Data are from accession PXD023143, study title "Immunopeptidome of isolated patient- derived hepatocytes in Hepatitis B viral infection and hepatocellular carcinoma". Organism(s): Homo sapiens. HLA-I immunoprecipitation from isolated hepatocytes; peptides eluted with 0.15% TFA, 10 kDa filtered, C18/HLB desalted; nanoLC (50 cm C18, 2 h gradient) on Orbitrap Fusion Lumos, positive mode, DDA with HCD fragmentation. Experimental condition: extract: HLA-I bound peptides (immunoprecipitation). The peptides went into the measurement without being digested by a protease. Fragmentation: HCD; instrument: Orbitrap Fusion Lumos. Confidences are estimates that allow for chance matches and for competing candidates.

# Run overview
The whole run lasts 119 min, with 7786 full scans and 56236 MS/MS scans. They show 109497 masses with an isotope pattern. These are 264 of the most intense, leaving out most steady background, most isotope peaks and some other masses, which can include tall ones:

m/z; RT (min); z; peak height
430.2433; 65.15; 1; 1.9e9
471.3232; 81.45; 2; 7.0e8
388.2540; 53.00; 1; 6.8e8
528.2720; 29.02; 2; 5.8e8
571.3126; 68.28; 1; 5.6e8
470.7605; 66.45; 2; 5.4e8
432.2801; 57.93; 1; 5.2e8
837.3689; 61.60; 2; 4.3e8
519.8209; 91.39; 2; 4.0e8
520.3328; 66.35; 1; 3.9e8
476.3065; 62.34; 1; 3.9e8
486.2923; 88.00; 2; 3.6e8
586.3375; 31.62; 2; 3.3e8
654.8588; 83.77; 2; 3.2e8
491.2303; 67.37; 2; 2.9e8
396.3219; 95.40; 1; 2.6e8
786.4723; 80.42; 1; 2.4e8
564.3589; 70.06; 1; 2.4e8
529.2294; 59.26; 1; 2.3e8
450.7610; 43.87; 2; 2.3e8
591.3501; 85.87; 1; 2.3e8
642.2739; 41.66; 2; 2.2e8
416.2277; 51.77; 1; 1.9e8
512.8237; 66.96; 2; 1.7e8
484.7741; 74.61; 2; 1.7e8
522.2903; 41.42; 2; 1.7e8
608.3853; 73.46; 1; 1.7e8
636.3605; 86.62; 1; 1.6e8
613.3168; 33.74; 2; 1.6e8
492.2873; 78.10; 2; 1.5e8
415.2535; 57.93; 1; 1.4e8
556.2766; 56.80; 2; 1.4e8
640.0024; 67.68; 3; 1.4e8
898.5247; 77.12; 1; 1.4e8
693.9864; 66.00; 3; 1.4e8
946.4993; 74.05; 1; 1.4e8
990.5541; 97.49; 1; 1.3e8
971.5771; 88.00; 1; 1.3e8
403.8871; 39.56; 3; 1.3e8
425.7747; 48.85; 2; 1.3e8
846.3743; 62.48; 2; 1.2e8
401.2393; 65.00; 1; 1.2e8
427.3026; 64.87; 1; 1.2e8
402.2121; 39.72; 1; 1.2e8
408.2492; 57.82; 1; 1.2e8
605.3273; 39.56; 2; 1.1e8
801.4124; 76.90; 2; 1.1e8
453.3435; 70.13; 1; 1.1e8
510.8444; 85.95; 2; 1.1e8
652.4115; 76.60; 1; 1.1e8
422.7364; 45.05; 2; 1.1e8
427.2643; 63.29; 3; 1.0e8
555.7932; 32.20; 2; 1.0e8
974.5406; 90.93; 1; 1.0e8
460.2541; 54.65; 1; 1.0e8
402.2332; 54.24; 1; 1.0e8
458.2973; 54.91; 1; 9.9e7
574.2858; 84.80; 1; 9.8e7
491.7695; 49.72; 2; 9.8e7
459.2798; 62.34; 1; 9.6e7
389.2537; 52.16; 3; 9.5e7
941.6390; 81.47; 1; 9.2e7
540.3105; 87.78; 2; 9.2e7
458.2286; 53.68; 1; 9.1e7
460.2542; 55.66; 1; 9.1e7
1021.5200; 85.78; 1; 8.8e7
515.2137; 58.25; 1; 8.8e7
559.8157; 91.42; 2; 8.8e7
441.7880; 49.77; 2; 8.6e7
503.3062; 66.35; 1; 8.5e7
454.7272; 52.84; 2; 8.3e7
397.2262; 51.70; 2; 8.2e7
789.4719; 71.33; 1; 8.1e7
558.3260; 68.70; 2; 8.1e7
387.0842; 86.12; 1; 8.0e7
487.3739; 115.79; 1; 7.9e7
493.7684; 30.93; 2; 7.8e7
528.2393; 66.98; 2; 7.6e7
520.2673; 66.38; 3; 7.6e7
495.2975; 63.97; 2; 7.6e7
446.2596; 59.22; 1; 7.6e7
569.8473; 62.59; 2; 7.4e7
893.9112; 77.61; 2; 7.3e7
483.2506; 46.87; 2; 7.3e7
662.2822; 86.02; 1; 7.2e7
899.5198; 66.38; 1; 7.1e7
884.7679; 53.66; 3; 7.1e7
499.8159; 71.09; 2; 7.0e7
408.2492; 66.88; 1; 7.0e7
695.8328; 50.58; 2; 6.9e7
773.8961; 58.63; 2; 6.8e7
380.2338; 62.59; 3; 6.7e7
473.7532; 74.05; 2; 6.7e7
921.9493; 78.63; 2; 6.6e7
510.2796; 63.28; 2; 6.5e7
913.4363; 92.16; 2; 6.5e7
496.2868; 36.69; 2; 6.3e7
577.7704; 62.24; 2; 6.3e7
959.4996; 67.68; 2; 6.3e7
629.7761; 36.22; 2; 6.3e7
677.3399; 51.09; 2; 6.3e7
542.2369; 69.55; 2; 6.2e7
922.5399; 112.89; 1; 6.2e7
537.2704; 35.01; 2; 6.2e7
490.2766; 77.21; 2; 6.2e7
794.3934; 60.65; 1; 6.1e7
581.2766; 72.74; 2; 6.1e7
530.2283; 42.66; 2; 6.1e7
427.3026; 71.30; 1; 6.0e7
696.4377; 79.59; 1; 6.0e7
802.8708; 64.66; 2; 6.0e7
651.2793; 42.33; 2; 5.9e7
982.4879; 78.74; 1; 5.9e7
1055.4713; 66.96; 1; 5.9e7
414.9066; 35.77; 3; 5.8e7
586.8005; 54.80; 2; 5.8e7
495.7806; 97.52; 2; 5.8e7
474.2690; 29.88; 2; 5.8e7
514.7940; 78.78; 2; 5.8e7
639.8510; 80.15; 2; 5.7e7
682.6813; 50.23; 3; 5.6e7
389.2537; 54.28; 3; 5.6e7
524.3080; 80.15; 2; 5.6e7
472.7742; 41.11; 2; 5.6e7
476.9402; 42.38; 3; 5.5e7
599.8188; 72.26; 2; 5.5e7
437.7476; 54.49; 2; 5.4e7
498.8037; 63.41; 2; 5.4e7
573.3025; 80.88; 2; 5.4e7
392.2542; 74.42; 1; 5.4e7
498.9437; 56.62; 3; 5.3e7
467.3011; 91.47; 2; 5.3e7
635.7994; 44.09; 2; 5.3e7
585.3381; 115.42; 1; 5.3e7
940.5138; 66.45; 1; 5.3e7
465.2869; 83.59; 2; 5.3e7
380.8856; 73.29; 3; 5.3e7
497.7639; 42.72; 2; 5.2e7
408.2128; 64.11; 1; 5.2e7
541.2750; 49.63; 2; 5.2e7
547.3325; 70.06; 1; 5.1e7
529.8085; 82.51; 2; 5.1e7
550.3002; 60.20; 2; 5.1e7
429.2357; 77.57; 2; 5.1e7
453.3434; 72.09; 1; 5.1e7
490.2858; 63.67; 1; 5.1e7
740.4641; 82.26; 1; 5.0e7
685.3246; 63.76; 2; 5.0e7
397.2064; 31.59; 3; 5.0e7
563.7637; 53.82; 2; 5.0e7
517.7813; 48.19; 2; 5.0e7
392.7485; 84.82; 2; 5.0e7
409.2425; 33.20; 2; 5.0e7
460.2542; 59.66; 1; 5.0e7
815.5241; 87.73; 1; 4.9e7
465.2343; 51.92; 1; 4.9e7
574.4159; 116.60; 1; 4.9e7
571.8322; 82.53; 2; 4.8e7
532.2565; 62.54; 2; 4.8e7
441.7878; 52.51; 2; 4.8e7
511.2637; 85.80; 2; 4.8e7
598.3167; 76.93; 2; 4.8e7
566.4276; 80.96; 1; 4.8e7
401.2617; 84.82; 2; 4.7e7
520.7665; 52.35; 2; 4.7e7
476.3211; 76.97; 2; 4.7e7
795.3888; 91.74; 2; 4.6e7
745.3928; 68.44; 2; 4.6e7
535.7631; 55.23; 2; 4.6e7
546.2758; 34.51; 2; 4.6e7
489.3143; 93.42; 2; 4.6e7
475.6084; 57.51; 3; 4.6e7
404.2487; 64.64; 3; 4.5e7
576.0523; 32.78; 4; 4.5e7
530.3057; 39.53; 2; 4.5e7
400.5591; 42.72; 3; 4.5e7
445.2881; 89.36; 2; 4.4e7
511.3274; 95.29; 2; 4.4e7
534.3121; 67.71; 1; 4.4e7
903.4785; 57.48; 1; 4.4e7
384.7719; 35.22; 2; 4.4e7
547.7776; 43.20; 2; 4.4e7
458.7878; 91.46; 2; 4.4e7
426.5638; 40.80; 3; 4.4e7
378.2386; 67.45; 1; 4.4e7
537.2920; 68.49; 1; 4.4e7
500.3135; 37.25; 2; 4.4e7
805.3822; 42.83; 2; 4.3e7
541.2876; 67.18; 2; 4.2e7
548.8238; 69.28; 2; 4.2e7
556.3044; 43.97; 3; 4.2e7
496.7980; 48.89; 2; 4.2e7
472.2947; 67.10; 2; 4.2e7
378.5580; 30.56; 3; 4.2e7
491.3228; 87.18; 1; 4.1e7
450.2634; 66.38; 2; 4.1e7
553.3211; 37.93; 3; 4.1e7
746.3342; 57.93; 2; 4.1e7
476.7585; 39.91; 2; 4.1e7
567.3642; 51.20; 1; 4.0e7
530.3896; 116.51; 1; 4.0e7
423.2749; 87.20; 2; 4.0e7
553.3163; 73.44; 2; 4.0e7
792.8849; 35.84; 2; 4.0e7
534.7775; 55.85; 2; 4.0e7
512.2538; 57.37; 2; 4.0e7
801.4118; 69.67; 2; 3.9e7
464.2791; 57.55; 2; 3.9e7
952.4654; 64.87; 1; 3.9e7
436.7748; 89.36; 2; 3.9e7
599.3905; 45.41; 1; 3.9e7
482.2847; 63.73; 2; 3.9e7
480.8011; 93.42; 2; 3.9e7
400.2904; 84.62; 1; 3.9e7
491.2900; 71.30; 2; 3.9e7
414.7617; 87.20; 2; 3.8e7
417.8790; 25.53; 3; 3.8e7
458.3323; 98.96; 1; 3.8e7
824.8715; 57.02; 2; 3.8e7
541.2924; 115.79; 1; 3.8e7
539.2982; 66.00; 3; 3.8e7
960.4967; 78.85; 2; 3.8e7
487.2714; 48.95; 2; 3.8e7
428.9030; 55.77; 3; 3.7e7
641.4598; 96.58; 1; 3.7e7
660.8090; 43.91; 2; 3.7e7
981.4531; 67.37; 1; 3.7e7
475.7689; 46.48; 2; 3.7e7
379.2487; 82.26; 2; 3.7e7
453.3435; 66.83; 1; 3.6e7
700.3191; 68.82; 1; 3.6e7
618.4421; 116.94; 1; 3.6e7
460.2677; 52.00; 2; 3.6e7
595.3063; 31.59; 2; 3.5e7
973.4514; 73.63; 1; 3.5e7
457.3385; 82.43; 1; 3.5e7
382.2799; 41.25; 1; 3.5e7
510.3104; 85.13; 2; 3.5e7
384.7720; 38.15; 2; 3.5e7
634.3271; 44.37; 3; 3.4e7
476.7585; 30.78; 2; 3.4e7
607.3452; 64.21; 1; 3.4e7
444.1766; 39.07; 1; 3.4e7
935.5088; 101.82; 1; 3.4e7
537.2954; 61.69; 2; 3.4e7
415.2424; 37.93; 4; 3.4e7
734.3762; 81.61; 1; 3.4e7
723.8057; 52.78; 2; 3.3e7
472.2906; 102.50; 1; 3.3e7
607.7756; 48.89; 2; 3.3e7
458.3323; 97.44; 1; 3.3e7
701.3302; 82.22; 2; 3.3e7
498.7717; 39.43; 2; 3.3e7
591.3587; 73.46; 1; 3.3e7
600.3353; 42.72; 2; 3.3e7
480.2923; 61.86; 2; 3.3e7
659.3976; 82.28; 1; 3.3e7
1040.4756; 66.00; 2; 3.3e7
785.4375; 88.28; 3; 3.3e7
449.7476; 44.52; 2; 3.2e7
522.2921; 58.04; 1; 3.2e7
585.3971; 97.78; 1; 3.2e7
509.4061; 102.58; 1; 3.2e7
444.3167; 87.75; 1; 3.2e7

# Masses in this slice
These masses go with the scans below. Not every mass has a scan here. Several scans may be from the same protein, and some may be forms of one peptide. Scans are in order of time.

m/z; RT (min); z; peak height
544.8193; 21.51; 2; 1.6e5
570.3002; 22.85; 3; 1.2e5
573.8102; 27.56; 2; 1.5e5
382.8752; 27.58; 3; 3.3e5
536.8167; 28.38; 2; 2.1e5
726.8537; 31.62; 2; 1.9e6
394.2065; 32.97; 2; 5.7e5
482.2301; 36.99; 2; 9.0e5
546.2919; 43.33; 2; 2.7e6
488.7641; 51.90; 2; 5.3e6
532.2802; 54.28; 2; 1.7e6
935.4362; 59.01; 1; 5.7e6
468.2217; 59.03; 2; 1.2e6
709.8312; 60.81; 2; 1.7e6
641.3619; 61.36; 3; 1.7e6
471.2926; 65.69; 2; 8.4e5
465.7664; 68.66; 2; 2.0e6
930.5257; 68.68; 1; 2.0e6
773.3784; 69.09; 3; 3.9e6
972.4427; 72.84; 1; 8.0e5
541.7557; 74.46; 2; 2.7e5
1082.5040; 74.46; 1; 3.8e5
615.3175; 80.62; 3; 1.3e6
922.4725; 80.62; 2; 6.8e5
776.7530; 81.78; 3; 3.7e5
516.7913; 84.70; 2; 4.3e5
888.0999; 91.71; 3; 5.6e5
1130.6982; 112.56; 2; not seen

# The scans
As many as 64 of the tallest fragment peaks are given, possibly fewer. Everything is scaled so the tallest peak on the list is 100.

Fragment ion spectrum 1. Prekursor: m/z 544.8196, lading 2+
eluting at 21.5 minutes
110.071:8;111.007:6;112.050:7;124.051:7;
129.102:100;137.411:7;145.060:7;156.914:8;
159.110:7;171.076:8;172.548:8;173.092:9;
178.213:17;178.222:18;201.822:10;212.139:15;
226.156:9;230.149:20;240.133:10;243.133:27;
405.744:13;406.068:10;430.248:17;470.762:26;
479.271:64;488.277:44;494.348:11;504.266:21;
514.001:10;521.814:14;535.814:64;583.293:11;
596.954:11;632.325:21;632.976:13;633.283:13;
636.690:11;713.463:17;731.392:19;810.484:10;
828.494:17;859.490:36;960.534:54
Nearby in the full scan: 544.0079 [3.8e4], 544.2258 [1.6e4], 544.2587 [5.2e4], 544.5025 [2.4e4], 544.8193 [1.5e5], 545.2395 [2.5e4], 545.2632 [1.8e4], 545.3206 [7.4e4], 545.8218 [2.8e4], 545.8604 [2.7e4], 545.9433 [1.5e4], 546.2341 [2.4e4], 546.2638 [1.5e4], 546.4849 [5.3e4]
Assignments: y(4)+ at 504.266, y(5)+ at 632.325, y(6)+ at 731.392, y(7)+ at 859.490, y(7)++ at 430.248, y(8)+ at 960.534, b(2)+ at 230.149, b(6)+ at 713.463, b(7)+ at 828.494, b(8)++ at 479.271, y(2)-H2O+ at 243.133, b(2)-H2O+ at 212.139, b(7)-H2O+ at 810.484, b(7)-H2O++ at 405.744, b(8)-NH3++ at 470.762, precursor-H2O++ at 535.814
ID: KTKVQKDEI, probability 99%
Source protein: Probable helicase senataxin (SETX, Q7Z333)

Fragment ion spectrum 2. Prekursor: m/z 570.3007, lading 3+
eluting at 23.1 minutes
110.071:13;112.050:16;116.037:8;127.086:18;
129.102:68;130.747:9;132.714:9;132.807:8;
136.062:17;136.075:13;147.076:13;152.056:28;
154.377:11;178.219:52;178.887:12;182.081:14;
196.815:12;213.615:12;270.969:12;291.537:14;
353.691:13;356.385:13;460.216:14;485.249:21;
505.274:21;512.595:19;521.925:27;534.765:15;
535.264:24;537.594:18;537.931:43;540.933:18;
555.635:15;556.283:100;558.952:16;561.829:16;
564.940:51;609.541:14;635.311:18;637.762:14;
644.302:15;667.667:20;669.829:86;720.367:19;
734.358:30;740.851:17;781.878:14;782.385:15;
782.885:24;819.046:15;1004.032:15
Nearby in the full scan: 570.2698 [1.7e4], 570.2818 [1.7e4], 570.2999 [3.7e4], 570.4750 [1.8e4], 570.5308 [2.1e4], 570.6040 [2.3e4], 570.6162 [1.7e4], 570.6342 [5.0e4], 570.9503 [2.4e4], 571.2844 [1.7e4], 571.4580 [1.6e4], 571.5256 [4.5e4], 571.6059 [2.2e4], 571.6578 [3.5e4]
Assignments: no ion series assigned
ID: unidentified

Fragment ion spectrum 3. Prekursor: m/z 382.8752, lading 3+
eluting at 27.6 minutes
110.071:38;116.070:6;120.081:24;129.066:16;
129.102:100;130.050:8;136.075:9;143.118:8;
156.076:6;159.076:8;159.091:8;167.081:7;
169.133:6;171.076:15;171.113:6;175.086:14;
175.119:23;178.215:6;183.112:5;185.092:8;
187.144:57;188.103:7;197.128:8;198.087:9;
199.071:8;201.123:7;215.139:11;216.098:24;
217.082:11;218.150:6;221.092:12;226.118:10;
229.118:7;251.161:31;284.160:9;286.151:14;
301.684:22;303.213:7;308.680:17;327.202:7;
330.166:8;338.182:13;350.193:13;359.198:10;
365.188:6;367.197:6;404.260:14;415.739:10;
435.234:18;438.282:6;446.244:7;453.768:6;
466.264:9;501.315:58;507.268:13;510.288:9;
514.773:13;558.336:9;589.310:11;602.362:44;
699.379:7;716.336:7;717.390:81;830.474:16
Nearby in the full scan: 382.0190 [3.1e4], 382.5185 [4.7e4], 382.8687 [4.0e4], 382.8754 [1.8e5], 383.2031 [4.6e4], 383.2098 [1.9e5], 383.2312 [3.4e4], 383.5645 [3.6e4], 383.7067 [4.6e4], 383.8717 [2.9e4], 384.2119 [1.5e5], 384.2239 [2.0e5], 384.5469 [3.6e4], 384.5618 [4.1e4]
Assignments: y(1)+ at 175.119, y(2)+ at 303.213, y(3)+ at 404.260, y(4)+ at 501.315, y(4)++ at 251.161, y(5)+ at 602.362, y(5)++ at 301.684, y(6)+ at 717.390, y(6)++ at 359.198, y(7)+ at 830.474, y(7)++ at 415.739, y(8)++ at 466.264, b(2)+ at 216.098, y(6)-H2O+ at 699.379, y(6)-H2O++ at 350.193, y(9)-NH3++ at 514.773, b(2)-H2O+ at 198.087, b(2)-NH3+ at 199.071, a(2)+ at 188.103, int(TL-CO) at 187.144, int(TL-H2O) at 197.128, int(LD-CO) at 201.123, int(TL) at 215.139, int(DT) at 217.082, int(LD) at 229.118, int(PTK) at 327.202, int(TLD) at 330.166
ID: TNTLDTPTKR, probability 99%
Source protein: Hydroxysteroid dehydrogenase-like protein 2 (HSDL2, Q6YN16)

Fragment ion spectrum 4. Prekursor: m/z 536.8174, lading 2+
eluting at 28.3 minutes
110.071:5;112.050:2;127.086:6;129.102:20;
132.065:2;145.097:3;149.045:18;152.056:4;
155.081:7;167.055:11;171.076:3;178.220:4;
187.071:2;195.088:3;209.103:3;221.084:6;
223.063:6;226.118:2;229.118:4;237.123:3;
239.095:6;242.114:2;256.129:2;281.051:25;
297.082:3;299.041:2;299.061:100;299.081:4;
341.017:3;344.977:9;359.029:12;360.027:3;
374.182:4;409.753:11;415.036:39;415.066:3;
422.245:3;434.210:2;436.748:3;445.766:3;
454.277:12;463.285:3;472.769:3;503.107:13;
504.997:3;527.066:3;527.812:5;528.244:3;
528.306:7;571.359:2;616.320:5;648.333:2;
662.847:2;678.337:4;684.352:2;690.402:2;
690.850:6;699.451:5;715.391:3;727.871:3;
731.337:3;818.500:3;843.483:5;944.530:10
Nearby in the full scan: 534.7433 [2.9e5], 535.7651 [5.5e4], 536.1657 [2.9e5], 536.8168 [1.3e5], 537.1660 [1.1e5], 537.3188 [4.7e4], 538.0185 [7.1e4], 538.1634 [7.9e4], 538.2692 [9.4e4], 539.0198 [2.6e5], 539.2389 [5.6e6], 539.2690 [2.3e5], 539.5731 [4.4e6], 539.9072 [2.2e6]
Assignments: y(2)+ at 237.123, y(3)+ at 374.182, y(5)+ at 616.320, y(6)+ at 715.391, y(7)+ at 843.483, y(7)++ at 422.245, y(8)+ at 944.530, y(8)++ at 472.769, b(5)+ at 571.359, b(6)+ at 699.451, b(8)++ at 454.277, b(7)-H2O+ at 818.500, b(7)-H2O++ at 409.753, b(8)-NH3++ at 445.766, precursor-H2O++ at 527.812, precursor-NH3++ at 528.306, imm H at 110.071
ID: KTKVNKHAF, probability 99%
Source protein: Tryptophan--tRNA ligase, cytoplasmic (WARS1, P23381)

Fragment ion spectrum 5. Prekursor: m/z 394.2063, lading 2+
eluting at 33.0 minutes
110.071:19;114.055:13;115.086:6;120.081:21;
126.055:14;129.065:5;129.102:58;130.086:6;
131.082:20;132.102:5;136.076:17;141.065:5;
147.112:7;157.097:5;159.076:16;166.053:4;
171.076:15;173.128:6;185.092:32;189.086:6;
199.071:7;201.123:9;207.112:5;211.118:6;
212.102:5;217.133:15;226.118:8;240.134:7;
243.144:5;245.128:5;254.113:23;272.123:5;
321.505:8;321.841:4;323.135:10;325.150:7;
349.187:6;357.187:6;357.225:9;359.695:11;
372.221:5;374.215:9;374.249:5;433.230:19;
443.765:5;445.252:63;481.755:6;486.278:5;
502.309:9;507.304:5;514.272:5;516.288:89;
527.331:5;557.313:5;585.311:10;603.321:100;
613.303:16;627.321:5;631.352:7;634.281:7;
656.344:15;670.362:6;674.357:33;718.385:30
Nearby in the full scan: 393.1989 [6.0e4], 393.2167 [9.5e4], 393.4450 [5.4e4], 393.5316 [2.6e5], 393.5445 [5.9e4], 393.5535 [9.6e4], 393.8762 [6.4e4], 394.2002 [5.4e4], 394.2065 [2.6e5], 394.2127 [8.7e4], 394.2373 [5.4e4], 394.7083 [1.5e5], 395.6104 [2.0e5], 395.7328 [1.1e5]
Assignments: y(4)+ at 374.215, y(5)+ at 445.252, y(6)+ at 516.288, y(7)+ at 603.321, y(8)+ at 674.357, b(1)+ at 114.055, b(2)+ at 185.092, b(3)+ at 272.123, b(7)+ at 627.321, y(4)-NH3+ at 357.187, y(7)-H2O+ at 585.311, y(8)-H2O+ at 656.344, b(3)-H2O+ at 254.113, b(4)-H2O+ at 325.150, a(2)+ at 157.097, int(GA) at 129.065, int(AS-CO) at 131.082, int(AS-H2O) at 141.065, int(AS) at 159.076
ID: [Acetyl]-AASAARGAA, probability 99%
Source protein: SRA stem-loop-interacting RNA-binding protein, mitochondrial (SLIRP, Q9GZT3)
Looks chimeric with: ESPFSEQKRA, charge 3, m/z 393.53; its peaks: y(3)+ at 374.249, y(4)+ at 502.309, y(5)+ at 631.352, y(6)+ at 718.385

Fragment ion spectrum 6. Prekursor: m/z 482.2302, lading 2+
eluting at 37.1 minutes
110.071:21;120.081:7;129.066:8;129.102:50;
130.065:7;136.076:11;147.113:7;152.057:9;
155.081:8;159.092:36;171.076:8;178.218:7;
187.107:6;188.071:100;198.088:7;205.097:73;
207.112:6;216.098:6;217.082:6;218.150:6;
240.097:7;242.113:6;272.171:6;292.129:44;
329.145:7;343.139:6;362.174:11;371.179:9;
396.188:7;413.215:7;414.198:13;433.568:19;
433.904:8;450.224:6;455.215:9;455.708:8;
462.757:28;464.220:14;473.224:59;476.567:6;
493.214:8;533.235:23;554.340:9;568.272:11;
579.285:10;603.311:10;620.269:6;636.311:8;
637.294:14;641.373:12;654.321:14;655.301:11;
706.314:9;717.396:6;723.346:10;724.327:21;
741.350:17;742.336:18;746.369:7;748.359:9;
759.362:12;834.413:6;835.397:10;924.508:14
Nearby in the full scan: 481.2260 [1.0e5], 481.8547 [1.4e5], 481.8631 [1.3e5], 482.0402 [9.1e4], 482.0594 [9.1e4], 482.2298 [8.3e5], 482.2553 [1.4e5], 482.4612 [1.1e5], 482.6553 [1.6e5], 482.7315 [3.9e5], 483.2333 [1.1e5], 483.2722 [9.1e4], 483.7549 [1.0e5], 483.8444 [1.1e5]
Assignments: y(1)+ at 205.097, y(2)+ at 292.129, y(5)+ at 533.235, y(6)+ at 620.269, y(7)+ at 748.359, y(8)+ at 835.397, b(2)+ at 216.098, b(8)+ at 759.362, b(2)-H2O+ at 198.088, b(4)-H2O+ at 413.215, b(4)-NH3+ at 414.198, b(4)-H2O++ at 207.112, b(6)-NH3+ at 568.272, b(7)-H2O+ at 654.321, b(7)-NH3+ at 655.301, b(8)-H2O+ at 741.350, b(8)-NH3+ at 742.336, b(8)-H2O++ at 371.179, precursor-H2O++ at 473.224, int(PG) at 155.081, int(SPG) at 242.113, int(SPGS) at 329.145, imm W at 159.092
ID: QSKSPGSSW, probability 99%
Source protein: Protein PRRC2B (PRRC2B, Q5JSZ5)

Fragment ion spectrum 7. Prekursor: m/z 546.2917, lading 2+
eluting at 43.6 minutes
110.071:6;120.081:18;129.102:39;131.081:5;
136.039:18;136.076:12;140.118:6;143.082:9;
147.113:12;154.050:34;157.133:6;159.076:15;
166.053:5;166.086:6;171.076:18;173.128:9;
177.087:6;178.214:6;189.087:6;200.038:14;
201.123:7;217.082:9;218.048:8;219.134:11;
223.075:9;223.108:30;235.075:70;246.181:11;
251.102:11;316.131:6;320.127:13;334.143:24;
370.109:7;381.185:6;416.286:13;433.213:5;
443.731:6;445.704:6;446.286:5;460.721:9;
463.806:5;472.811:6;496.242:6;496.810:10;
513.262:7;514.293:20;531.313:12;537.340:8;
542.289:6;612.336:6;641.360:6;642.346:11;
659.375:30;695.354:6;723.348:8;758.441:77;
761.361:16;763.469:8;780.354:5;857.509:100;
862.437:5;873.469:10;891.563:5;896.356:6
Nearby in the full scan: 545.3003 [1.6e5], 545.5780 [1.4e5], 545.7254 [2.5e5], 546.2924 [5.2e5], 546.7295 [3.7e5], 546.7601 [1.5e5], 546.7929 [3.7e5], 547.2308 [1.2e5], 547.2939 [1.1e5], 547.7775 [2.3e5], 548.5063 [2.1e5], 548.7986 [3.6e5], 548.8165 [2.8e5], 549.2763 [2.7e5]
Assignments: y(1)+ at 147.113, y(2)+ at 246.181, y(4)+ at 416.286, y(5)+ at 531.313, y(6)+ at 659.375, y(7)+ at 758.441, y(8)+ at 857.509, b(2)+ at 235.075, b(3)+ at 334.143, b(4)+ at 433.213, y(1)-H2O+ at 129.102, y(6)-H2O+ at 641.360, y(6)-NH3+ at 642.346, b(2)-CH4SO+ at 171.076, b(3)-H2O+ at 316.131, precursor-CH4SO++ at 514.293
ID: SM[Oxidation]VVQDGIVK, probability 99%
Source protein: Peroxiredoxin-5, mitochondrial (PRDX5, P30044)

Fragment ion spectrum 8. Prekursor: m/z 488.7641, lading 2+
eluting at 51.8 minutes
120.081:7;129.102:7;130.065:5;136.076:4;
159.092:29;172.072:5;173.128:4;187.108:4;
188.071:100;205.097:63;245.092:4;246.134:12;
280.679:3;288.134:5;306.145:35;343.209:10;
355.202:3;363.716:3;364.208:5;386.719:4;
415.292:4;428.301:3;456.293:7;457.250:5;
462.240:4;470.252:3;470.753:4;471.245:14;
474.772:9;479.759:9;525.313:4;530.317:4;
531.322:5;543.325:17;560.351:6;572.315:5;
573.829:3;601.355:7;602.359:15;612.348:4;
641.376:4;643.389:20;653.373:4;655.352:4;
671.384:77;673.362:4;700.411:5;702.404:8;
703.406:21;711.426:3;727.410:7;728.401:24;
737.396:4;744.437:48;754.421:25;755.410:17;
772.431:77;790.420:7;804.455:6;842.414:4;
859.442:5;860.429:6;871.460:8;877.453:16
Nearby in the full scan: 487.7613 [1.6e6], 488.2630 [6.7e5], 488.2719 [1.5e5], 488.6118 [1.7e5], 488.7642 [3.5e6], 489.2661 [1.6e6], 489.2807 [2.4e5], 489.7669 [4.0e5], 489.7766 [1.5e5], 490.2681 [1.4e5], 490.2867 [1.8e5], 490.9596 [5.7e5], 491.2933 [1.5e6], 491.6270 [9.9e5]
Assignments: y(1)+ at 205.097, y(2)+ at 306.145, y(6)+ at 790.420, y(7)+ at 877.453, b(2)+ at 187.108, b(3)+ at 343.209, b(4)+ at 456.293, b(5)+ at 543.325, b(6)+ at 671.384, b(7)+ at 772.431, b(7)++ at 386.719, y(2)-H2O+ at 288.134, y(7)-H2O+ at 859.442, y(7)-NH3+ at 860.429, b(5)-H2O+ at 525.313, b(6)-H2O+ at 653.373, b(7)-H2O+ at 754.421, b(7)-NH3+ at 755.410, a(4)+ at 428.301, a(6)+ at 643.389, a(7)+ at 744.437, precursor-H2O++ at 479.759, imm W at 159.092
ID: VSRLSQTW, probability 99%
Source protein: Rap guanine nucleotide exchange factor 5 (RAPGEF5, Q92565)

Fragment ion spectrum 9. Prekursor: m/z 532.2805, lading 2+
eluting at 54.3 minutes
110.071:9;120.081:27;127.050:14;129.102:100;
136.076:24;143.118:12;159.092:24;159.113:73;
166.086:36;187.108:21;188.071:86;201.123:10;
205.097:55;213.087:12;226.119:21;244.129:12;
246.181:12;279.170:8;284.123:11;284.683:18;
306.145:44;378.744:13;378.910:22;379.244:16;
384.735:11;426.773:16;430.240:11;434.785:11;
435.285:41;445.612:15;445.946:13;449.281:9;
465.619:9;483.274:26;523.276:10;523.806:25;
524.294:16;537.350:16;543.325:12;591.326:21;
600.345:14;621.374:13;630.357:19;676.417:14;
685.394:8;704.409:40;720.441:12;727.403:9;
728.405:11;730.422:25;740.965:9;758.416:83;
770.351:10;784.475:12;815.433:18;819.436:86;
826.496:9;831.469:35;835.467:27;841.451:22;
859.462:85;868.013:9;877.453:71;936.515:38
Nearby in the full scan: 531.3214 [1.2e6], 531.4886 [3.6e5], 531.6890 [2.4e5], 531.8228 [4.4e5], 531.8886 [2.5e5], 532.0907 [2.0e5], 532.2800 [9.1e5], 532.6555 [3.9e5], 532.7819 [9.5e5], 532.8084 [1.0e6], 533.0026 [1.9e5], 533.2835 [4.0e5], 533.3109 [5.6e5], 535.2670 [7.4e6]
Against scan 8, the neutral mass is about 87.03 Da heavier. Shared peaks include scan 8's y(1)+, y(2)+ and y(7)+. Moved by the same mass: scan 8's b(3)+ to 430.240 (b(4)+ here), b(4)+ to 543.325 (b(5)+ here), b(5)+ to 630.357 (b(6)+ here), b(6)+ to 758.416 (b(7)+ here), b(7)+ to 859.462 (b(8)+ here).
Assignments: y(1)+ at 205.097, y(2)+ at 306.145, y(7)+ at 877.453, b(2)+ at 187.108, b(4)+ at 430.240, b(5)+ at 543.325, b(6)+ at 630.357, b(7)+ at 758.416, b(8)+ at 859.462, b(8)-H2O+ at 841.451, a(2)+ at 159.113, a(7)+ at 730.422, a(8)+ at 831.469, precursor-H2O++ at 523.276, imm W at 159.092
ID: SVSRLSQTW, probability 99%
Source protein: Rap guanine nucleotide exchange factor 5 (RAPGEF5, Q92565)

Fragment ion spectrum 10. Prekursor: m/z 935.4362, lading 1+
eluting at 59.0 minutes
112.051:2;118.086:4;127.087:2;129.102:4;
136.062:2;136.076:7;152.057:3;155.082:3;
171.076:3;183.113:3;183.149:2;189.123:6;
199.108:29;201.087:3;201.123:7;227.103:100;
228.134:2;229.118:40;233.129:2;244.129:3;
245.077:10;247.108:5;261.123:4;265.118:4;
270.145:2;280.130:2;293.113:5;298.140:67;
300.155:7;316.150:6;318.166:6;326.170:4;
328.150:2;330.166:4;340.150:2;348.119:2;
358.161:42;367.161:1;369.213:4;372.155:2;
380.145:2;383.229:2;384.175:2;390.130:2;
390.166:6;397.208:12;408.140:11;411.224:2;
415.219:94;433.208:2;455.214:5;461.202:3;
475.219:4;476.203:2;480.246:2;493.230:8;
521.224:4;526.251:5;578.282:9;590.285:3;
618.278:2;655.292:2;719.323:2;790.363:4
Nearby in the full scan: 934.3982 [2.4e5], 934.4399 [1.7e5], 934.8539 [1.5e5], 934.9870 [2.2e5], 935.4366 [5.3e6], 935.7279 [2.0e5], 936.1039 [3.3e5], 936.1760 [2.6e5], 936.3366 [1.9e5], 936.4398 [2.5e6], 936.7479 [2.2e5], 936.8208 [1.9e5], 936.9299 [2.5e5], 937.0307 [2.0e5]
Assignments: y(1)+ at 118.086, y(2)+ at 189.123, y(3)+ at 318.166, y(4)+ at 415.219, y(5)+ at 578.282, b(2)+ at 229.118, b(3)+ at 358.161, b(4)+ at 521.224, b(5)+ at 618.278, y(3)-H2O+ at 300.155, y(4)-H2O+ at 397.208, a(2)+ at 201.123, a(3)+ at 330.166, a(4)+ at 493.230, a(5)+ at 590.285, int(PEA-H2O) at 280.130, int(PEA) at 298.140, int(EYP-H2O) at 372.155, int(DEY-H2O) at 390.130, int(EYP) at 390.166, int(DEY) at 408.140, int(YPEA) at 461.202, imm Y at 136.076
ID: LDEYPEAV, probability 99%
Source protein: Hydroxysteroid dehydrogenase-like protein 2 (HSDL2, Q6YN16)

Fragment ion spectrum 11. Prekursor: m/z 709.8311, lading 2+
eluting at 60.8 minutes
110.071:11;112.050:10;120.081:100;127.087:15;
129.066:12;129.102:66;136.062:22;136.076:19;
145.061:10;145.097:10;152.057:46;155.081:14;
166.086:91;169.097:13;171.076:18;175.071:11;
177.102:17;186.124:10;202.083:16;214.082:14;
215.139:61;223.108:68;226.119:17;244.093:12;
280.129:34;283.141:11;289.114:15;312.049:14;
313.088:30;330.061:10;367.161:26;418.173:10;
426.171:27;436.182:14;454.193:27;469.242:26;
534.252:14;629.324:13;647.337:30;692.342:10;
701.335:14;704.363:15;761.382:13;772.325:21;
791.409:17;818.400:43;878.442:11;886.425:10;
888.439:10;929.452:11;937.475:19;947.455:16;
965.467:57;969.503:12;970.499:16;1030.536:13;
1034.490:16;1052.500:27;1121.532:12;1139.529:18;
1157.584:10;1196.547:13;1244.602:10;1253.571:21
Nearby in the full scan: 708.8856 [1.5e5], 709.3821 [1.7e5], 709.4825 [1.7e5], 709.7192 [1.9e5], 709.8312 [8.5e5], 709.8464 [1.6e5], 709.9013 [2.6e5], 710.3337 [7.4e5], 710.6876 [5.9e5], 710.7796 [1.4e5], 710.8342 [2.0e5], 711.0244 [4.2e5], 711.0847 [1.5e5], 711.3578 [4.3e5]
Assignments: y(1)+ at 166.086, y(2)+ at 223.108, y(3)+ at 280.129, y(4)+ at 367.161, y(5)+ at 454.193, y(9)+ at 772.325, b(2)+ at 175.071, b(6)+ at 534.252, b(7)+ at 647.337, b(8)+ at 704.363, b(9)+ at 761.382, b(10)+ at 818.400, b(11)+ at 965.467, b(12)+ at 1052.500, b(13)+ at 1139.529, b(14)+ at 1196.547, b(15)+ at 1253.571, y(5)-H2O+ at 436.182, b(3)-H2O+ at 244.093, b(7)-H2O+ at 629.324, b(11)-H2O+ at 947.455, b(12)-H2O+ at 1034.490, a(11)+ at 937.475, int(GS) at 145.061, int(KG) at 186.124, int(SGG) at 202.083, int(SSGG) at 289.114, imm F at 120.081
ID: SSSKGSLGGGFSSGGF, probability 99%
Source protein: Keratin, type I cytoskeletal 10 (KRT10, P13645) (or a close relative), a common contaminant

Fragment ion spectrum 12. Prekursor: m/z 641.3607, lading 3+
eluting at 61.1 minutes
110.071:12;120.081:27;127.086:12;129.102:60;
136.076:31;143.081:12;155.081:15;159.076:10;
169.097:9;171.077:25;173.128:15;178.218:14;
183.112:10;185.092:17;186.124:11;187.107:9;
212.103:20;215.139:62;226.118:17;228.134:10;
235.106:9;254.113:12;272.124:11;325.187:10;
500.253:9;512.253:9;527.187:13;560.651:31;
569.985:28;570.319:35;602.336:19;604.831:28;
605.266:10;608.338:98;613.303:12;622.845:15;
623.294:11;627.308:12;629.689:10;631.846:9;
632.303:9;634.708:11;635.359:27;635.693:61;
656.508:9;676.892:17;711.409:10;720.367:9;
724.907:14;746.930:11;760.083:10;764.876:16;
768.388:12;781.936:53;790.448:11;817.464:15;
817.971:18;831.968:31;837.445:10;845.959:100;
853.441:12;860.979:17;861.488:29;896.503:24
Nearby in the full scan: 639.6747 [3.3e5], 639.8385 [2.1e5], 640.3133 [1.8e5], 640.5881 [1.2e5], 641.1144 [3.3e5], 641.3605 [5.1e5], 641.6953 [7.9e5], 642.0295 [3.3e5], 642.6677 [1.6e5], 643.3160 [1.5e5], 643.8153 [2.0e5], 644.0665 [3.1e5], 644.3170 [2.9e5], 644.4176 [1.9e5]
Assignments: y(2)+ at 215.139, y(5)+ at 570.319, b(2)+ at 185.092, b(3)+ at 272.124, b(14)++ at 676.892, b(16)++ at 790.448, y(3)-H2O+ at 325.187, y(16)-NH3++ at 817.464, y(17)-NH3++ at 860.979, y(18)-NH3++ at 896.503, b(3)-H2O+ at 254.113, b(15)-NH3++ at 724.907, b(16)-NH3++ at 781.936, b(17)-NH3++ at 845.959, precursor-H2O+++ at 635.359, precursor-NH3+++ at 635.693, y(16)-NH3++ iso1 at 817.971, y(17)-NH3++ iso1 at 861.488
ID: [Acetyl]-AASAARGAAALRRSINQPV, probability 60%
Source protein: SRA stem-loop-interacting RNA-binding protein, mitochondrial (SLIRP, Q9GZT3), if the peptide is right

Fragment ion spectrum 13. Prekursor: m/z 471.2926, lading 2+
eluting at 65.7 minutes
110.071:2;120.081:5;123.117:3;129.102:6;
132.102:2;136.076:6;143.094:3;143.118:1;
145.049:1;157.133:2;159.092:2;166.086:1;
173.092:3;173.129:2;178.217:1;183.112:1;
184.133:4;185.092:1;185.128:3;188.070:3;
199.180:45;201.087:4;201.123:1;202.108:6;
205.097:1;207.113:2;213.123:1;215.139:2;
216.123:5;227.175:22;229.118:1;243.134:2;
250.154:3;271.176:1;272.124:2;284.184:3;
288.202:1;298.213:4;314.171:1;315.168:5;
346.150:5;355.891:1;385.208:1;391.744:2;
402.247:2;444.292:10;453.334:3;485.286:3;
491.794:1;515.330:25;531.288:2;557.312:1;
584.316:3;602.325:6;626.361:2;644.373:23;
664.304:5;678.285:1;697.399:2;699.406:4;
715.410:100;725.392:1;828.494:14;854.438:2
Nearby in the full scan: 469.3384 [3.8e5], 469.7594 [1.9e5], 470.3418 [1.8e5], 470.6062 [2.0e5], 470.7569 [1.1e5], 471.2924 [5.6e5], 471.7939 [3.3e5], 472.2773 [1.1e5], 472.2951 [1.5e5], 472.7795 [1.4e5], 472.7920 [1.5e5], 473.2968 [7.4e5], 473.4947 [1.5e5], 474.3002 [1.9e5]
Assignments: y(1)+ at 132.102, y(2)+ at 288.202, y(4)+ at 444.292, y(5)+ at 515.330, y(6)+ at 644.373, y(7)+ at 715.410, y(8)+ at 828.494, b(2)+ at 227.175, b(3)+ at 298.213, y(2)-NH3+ at 271.176, y(6)-H2O+ at 626.361, y(7)-H2O+ at 697.399, a(2)+ at 199.180, int(LA-CO) at 157.133, int(AE-CO) at 173.092, int(LA) at 185.128, int(AE) at 201.087, int(AEA) at 272.124, int(LAE) at 314.171, int(LAEA) at 385.208
ID: LLAEAGVRL, probability 99%
Source protein: D-3-phosphoglycerate dehydrogenase (PHGDH, O43175)

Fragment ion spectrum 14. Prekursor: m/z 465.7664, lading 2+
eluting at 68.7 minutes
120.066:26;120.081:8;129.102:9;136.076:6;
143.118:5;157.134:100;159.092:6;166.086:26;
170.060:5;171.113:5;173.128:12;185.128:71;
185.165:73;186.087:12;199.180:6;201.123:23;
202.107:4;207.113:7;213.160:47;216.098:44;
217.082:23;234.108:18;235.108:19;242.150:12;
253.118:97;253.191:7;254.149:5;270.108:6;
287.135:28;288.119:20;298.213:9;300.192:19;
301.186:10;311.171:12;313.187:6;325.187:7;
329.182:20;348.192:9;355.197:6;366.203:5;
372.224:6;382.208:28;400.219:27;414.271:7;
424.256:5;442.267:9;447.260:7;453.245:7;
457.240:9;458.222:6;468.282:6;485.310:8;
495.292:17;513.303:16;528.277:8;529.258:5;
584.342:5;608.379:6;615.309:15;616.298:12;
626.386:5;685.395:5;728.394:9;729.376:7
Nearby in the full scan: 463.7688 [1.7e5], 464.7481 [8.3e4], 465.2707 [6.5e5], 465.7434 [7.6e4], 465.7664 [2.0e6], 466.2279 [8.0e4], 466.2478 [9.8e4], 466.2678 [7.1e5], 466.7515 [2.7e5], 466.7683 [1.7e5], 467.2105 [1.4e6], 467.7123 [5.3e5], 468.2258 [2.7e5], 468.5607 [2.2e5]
Assignments: y(1)+ at 120.066, y(2)+ at 234.108, b(2)+ at 185.128, b(3)+ at 298.213, b(6)+ at 513.303, b(7)+ at 626.386, y(2)-H2O+ at 216.098, y(2)-NH3+ at 217.082, y(3)-H2O+ at 287.135, y(3)-NH3+ at 288.119, y(4)-H2O+ at 400.219, y(5)-H2O+ at 457.240, y(5)-NH3+ at 458.222, y(6)-H2O+ at 528.277, y(6)-NH3+ at 529.258, y(7)-H2O+ at 615.309, y(7)-NH3+ at 616.298, y(8)-H2O+ at 728.394, y(8)-NH3+ at 729.376, b(6)-H2O+ at 495.292, b(7)-H2O+ at 608.379, a(2)+ at 157.134, a(6)+ at 485.310, int(GL-CO) at 143.118, int(GL) at 171.113, int(LS-CO) at 173.128, int(AN) at 186.087, int(LS) at 201.123, int(AGL) at 242.150, int(AGLA) at 313.187, int(LSAG) at 329.182
ID: ALLSAGLANT, probability 98%
Source protein: Mucin-6 (MUC6, Q6W4X9)

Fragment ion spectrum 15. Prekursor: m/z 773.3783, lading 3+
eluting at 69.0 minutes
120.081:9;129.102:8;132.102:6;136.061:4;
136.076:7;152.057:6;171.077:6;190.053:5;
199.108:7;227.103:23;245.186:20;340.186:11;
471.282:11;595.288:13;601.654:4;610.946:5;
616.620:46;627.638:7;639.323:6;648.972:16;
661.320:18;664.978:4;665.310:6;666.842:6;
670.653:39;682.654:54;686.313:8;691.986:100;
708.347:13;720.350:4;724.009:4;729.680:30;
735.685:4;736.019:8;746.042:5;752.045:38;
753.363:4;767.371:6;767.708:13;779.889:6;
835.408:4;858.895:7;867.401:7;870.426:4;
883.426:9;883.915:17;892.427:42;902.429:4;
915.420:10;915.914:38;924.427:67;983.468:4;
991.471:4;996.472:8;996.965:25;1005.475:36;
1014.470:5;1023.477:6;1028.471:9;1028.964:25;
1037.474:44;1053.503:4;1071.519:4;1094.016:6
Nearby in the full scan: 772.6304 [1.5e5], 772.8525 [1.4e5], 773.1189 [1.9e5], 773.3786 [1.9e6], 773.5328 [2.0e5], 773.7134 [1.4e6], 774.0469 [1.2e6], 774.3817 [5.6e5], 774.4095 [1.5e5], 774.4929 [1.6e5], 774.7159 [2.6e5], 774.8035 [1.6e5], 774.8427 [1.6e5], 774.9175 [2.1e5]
Assignments: y(1)+ at 132.102, y(2)+ at 245.186, y(4)+ at 471.282, b(1)+ at 190.053, b(14)++ at 867.401, b(15)++ at 924.427, b(17)++ at 1037.474, b(18)++ at 1094.016, b(14)-NH3++ at 858.895, b(15)-H2O++ at 915.420, b(15)-NH3++ at 915.914, b(17)-H2O++ at 1028.471, b(17)-NH3++ at 1028.964, precursor-CH4SO+++ at 752.045, precursor-NH3+++ at 767.708, int(PEL) at 340.186, imm F at 120.081
ID: [Acetyl]-M[Oxidation]NPDLRRERDSASFNPELL, probability 90%
Source protein: Peroxisomal acyl-coenzyme A oxidase 1 (ACOX1, Q15067)

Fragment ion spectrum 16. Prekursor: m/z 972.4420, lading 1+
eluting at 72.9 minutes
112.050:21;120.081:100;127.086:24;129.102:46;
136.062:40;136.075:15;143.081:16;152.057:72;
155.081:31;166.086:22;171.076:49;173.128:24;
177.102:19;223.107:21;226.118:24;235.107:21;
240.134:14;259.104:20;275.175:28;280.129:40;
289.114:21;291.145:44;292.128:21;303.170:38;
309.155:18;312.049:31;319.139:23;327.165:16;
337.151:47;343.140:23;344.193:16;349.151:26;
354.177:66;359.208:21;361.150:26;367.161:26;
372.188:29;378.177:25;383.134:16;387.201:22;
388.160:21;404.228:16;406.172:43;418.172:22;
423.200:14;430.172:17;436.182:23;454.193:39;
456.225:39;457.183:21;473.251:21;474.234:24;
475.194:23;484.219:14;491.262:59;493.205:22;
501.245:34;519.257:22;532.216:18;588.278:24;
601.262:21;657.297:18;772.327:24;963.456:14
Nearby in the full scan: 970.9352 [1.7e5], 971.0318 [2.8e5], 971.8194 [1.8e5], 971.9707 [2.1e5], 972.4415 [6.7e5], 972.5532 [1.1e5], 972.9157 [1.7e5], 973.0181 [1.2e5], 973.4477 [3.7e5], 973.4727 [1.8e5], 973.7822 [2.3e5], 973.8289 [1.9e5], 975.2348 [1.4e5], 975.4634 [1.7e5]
Against scan 11, the neutral mass is about 446.21 Da lighter. Recurring here: scan 11's y(1)+, y(2)+, y(3)+, y(4)+, y(5)+ and y(9)+. Moved by the same mass: scan 11's b(10)+ to 372.188 (b(5)+ here), b(11)+ to 519.257 (b(6)+ here).
Assignments: y(1)+ at 166.086, y(2)+ at 223.107, y(3)+ at 280.129, y(4)+ at 367.161, y(5)+ at 454.193, y(6)+ at 601.262, y(9)+ at 772.327, b(5)+ at 372.188, b(6)+ at 519.257, y(4)-H2O+ at 349.151, y(5)-H2O+ at 436.182, b(5)-H2O+ at 354.177, b(6)-H2O+ at 501.245, b(7)-H2O+ at 588.278, a(2)+ at 173.128, a(5)+ at 344.193, a(6)+ at 491.262, int(SSGG) at 289.114, int(GFS) at 292.128, int(GGGF) at 319.139, imm F at 120.081
ID: SLGGGFSSGGF, probability 99%
Source protein: Keratin, type I cytoskeletal 10 (KRT10, P13645) (or a close relative), a common contaminant

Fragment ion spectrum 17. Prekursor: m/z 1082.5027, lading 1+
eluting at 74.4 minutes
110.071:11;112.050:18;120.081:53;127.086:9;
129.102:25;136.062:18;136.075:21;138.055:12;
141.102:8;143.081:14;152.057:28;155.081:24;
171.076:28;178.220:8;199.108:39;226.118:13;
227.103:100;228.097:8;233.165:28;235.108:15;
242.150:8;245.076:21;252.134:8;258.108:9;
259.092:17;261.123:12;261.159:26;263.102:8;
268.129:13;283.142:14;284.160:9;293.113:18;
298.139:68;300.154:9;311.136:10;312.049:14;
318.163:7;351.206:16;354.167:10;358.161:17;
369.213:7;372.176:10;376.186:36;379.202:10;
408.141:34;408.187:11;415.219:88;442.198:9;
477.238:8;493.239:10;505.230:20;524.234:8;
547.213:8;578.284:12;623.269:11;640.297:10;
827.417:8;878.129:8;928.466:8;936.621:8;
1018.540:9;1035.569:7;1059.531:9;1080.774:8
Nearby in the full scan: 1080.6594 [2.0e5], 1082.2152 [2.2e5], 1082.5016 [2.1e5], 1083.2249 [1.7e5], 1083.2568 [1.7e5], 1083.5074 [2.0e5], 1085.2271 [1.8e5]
Against scan 10, the neutral mass is about 147.07 Da heavier. The peaks in common include scan 10's y(3)+, y(4)+ and y(5)+. Moved by the same mass: that scan's b(2)+ to 376.186 (b(3)+ here), b(3)+ to 505.230 (b(4)+ here).
Assignments: y(3)+ at 318.163, y(4)+ at 415.219, y(5)+ at 578.284, b(2)+ at 261.159, b(3)+ at 376.186, b(4)+ at 505.230, y(3)-H2O+ at 300.154, a(2)+ at 233.165, a(4)+ at 477.238, int(PEA) at 298.139, int(LDE) at 358.161, int(DEY) at 408.141, imm F at 120.081, imm Y at 136.075
ID: FLDEYPEAV, probability 95%
Source protein: Hydroxysteroid dehydrogenase-like protein 2 (HSDL2, Q6YN16)

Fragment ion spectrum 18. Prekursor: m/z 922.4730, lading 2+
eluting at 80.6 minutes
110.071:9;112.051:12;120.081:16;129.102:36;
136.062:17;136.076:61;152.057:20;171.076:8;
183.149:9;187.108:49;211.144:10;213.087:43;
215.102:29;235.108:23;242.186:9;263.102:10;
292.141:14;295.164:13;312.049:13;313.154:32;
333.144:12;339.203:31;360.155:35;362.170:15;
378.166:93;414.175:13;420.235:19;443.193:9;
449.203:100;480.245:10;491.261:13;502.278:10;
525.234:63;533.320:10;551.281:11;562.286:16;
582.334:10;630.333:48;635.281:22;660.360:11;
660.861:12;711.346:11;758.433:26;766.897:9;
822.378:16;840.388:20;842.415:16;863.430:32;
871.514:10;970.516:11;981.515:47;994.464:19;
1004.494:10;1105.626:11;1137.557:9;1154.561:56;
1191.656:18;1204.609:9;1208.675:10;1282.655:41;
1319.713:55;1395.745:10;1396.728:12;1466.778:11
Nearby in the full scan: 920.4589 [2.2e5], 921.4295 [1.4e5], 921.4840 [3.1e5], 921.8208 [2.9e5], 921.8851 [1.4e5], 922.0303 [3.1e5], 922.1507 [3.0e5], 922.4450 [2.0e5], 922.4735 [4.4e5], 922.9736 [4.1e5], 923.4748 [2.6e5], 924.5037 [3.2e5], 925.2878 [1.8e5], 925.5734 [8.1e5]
Assignments: y(2)+ at 313.154, y(4)+ at 525.234, y(7)+ at 863.430, y(10)+ at 1154.561, y(11)+ at 1282.655, y(12)+ at 1395.745, y(13)+ at 1466.778, b(2)+ at 215.102, b(3)+ at 378.166, b(4)+ at 449.203, b(5)+ at 562.286, b(9)+ at 981.515, b(9)++ at 491.261, b(11)+ at 1191.656, b(12)+ at 1319.713, b(12)++ at 660.360, y(5)-H2O+ at 635.281, b(3)-H2O+ at 360.155, a(2)+ at 187.108, int(PL-CO) at 183.149, int(PL) at 211.144, int(PD) at 213.087, int(YA) at 235.108, int(IK) at 242.186, int(DF) at 263.102, int(PGH) at 292.141, int(PLQ) at 339.203, int(KPGH) at 420.235, int(PGHPL) at 502.278, int(PLQPD) at 551.281, int(PGHPLQ) at 630.333, imm H at 110.071, imm F at 120.081, imm Y at 136.076, b(12)++ iso1 at 660.861
ID: DVYAIKPGHPLQPDFF, probability 99%
Source protein: Hydroxysteroid dehydrogenase-like protein 2 (HSDL2, Q6YN16)

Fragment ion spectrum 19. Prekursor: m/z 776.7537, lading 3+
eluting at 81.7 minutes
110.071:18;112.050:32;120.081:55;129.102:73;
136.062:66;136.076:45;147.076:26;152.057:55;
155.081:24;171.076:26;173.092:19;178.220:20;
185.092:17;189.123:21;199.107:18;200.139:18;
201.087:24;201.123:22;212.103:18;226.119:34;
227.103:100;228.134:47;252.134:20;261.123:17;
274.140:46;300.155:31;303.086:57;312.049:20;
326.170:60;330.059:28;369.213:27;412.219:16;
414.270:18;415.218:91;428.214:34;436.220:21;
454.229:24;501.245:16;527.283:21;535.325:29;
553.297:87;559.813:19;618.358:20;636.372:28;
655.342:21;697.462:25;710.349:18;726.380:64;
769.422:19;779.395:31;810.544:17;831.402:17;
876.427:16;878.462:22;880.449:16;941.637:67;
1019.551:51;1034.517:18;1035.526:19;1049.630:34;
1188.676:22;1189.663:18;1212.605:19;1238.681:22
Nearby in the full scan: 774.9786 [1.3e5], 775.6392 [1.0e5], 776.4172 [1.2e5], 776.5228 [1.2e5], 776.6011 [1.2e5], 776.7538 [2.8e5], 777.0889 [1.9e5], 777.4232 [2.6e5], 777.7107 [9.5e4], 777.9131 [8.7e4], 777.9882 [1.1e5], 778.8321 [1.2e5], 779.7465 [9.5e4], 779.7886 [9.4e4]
Assignments: y(2)+ at 189.123, y(4)+ at 415.218, b(2)+ at 201.087, b(3)+ at 300.155, b(4)+ at 428.214, b(5)+ at 527.283, b(6)+ at 655.342, b(7)+ at 726.380, b(10)+ at 1019.551, b(12)+ at 1189.663, a(2)+ at 173.092
ID: AEVQVQAPPVVAATPSPTAVPEVA, probability 90%
Source protein: Mitochondrial inner membrane protein OXA1L (OXA1L, Q15070)

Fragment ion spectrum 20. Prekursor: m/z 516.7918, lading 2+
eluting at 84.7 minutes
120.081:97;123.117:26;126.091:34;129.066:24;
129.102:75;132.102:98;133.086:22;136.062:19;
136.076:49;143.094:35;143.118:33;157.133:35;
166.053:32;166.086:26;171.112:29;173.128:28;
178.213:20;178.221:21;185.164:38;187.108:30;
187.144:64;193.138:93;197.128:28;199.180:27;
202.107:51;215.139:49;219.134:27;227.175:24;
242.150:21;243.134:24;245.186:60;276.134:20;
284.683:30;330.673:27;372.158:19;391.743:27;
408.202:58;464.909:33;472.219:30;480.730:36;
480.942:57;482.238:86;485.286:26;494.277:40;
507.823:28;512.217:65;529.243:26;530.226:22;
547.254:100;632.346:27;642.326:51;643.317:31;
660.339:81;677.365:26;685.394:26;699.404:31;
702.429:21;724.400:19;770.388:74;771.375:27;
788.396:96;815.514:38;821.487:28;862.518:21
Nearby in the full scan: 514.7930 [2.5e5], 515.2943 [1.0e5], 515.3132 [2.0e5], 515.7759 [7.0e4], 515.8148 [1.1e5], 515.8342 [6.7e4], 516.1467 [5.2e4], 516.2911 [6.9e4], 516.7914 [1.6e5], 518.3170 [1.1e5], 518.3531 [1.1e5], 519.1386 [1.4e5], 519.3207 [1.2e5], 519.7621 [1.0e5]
Assignments: y(1)+ at 132.102, y(2)+ at 245.186, b(2)+ at 242.150, b(5)+ at 547.254, b(6)+ at 660.339, b(7)+ at 788.396, y(2)-H2O+ at 227.175, b(3)-NH3+ at 372.158, b(4)-H2O+ at 472.219, b(5)-H2O+ at 529.243, b(5)-NH3+ at 530.226, b(6)-H2O+ at 642.326, b(6)-NH3+ at 643.317, b(7)-CH4SO+ at 724.400, b(7)-H2O+ at 770.388, b(7)-NH3+ at 771.375, a(6)+ at 632.346
ID: QLM[Oxidation]TGLQIL, probability 98%
Source protein: Translation initiation factor IF-3, mitochondrial (MTIF3, Q9H2K0)

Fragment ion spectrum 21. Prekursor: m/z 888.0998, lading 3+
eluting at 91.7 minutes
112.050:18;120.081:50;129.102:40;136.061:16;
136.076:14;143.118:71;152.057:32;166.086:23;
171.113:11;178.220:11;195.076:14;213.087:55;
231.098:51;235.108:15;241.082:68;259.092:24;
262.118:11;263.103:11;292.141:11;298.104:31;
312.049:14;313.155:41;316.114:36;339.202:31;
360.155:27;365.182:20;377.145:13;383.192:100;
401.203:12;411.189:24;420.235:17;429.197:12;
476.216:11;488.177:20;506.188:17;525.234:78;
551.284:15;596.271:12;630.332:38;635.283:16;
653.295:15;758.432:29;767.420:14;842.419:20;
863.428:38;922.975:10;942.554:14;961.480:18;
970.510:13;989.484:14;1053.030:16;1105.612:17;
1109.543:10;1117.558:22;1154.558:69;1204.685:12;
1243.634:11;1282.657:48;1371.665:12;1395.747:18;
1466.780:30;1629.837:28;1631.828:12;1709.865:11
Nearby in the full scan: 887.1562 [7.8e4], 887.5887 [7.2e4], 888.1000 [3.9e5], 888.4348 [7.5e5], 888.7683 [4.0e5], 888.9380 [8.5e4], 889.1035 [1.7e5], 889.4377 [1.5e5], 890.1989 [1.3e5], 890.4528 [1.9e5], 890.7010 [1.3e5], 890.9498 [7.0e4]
Compared with scan 18, the neutral mass is about 818.35 Da heavier. Shared peaks include that scan's y(2)+, y(4)+, y(7)+, y(10)+, y(11)+, y(12)+ and y(13)+.
Assignments: y(1)+ at 166.086, y(2)+ at 313.155, y(4)+ at 525.234, y(5)+ at 653.295, y(7)+ at 863.428, y(10)+ at 1154.558, y(11)+ at 1282.657, y(12)+ at 1395.747, y(13)+ at 1466.780, y(14)+ at 1629.837, y(18)++ at 1053.030, y(19)++ at 1117.558, b(2)+ at 259.092, b(3)+ at 316.114, b(4)+ at 429.197, y(5)-H2O+ at 635.283, b(2)-H2O+ at 241.082, b(3)-H2O+ at 298.104, b(4)-H2O+ at 411.189, b(20)-NH3++ at 1109.543, a(2)+ at 231.098, a(4)+ at 401.203, int(GI-CO) at 143.118, int(GI) at 171.113, int(PD) at 213.087, int(YA) at 235.108, int(NF) at 262.118, int(FD) at 263.103, int(PGH) at 292.141, int(PLQ) at 339.202, int(PDF) at 360.155, int(NFD) at 377.145, int(KPGH) at 420.235, int(NFDV) at 476.216, int(ENFD) at 506.188, int(PLQPD) at 551.284, int(PGHPLQ) at 630.332, imm F at 120.081, imm Y at 136.076
ID: EEGIENFDVYAIKPGHPLQPDFF, probability 99%
Source protein: Hydroxysteroid dehydrogenase-like protein 2 (HSDL2, Q6YN16)

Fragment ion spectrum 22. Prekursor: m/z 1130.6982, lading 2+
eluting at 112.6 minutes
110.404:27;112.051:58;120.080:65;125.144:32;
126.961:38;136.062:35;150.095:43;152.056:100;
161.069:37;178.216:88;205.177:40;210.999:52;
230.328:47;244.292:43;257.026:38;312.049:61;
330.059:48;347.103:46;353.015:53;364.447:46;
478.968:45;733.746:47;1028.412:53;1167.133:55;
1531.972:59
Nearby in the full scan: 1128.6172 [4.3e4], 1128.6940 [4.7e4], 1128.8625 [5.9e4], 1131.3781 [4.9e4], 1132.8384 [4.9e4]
Assignments: no ion series assigned
ID: no reliable match

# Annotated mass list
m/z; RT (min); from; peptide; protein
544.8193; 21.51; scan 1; KTKVQKDEI; SETX
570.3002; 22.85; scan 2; unknown; -
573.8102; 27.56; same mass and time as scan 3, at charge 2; TNTLDTPTKR; HSDL2
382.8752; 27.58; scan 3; TNTLDTPTKR; HSDL2
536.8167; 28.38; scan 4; KTKVNKHAF; WARS1
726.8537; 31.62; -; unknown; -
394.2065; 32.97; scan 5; [Acetyl]-AASAARGAA; SLIRP
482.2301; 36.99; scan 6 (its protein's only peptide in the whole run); QSKSPGSSW; PRRC2B (rests on one peptide)
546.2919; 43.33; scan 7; SM[Oxidation]VVQDGIVK; PRDX5
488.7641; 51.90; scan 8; VSRLSQTW; RAPGEF5
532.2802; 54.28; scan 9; SVSRLSQTW; RAPGEF5
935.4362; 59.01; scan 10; LDEYPEAV; HSDL2
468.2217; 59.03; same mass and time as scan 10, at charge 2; LDEYPEAV; HSDL2
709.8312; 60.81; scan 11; SSSKGSLGGGFSSGGF; KRT10 (or a close relative), a contaminant
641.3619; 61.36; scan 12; [Acetyl]-AASAARGAAALRRSINQPV (uncertain); SLIRP, if the peptide is right
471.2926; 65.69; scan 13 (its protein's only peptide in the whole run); LLAEAGVRL; PHGDH (rests on one peptide)
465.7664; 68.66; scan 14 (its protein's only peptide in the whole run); ALLSAGLANT; MUC6 (rests on one peptide)
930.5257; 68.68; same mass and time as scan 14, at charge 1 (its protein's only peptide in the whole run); ALLSAGLANT; MUC6 (rests on one peptide)
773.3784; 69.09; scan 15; [Acetyl]-M[Oxidation]NPDLRRERDSASFNPELL; ACOX1
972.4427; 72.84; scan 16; SLGGGFSSGGF; KRT10 (or a close relative), a contaminant
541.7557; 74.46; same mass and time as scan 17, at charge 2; FLDEYPEAV; HSDL2
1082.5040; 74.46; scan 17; FLDEYPEAV; HSDL2
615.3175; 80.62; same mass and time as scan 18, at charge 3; DVYAIKPGHPLQPDFF; HSDL2
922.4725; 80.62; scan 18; DVYAIKPGHPLQPDFF; HSDL2
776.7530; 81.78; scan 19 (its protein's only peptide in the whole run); AEVQVQAPPVVAATPSPTAVPEVA; OXA1L (rests on one peptide)
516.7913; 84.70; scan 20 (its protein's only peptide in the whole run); QLM[Oxidation]TGLQIL; MTIF3 (rests on one peptide)
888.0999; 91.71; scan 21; EEGIENFDVYAIKPGHPLQPDFF; HSDL2
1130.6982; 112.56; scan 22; unknown; -

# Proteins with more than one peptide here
- Scans 3, 10, 17, 18 and 21: 5 peptides of Hydroxysteroid dehydrogenase-like protein 2 (HSDL2, Q6YN16). These scans cover residues 108-117 and 251-281 of its 418 residues.
- Scans 8 and 9: 2 peptides of Rap guanine nucleotide exchange factor 5 (RAPGEF5, Q92565). These scans cover residues 447-455 of its 580 residues.
- Scans 11 and 16: 2 peptides of Keratin, type I cytoskeletal 10 (KRT10, P13645), a common contaminant. These scans cover residues 37-52 of its 584 residues.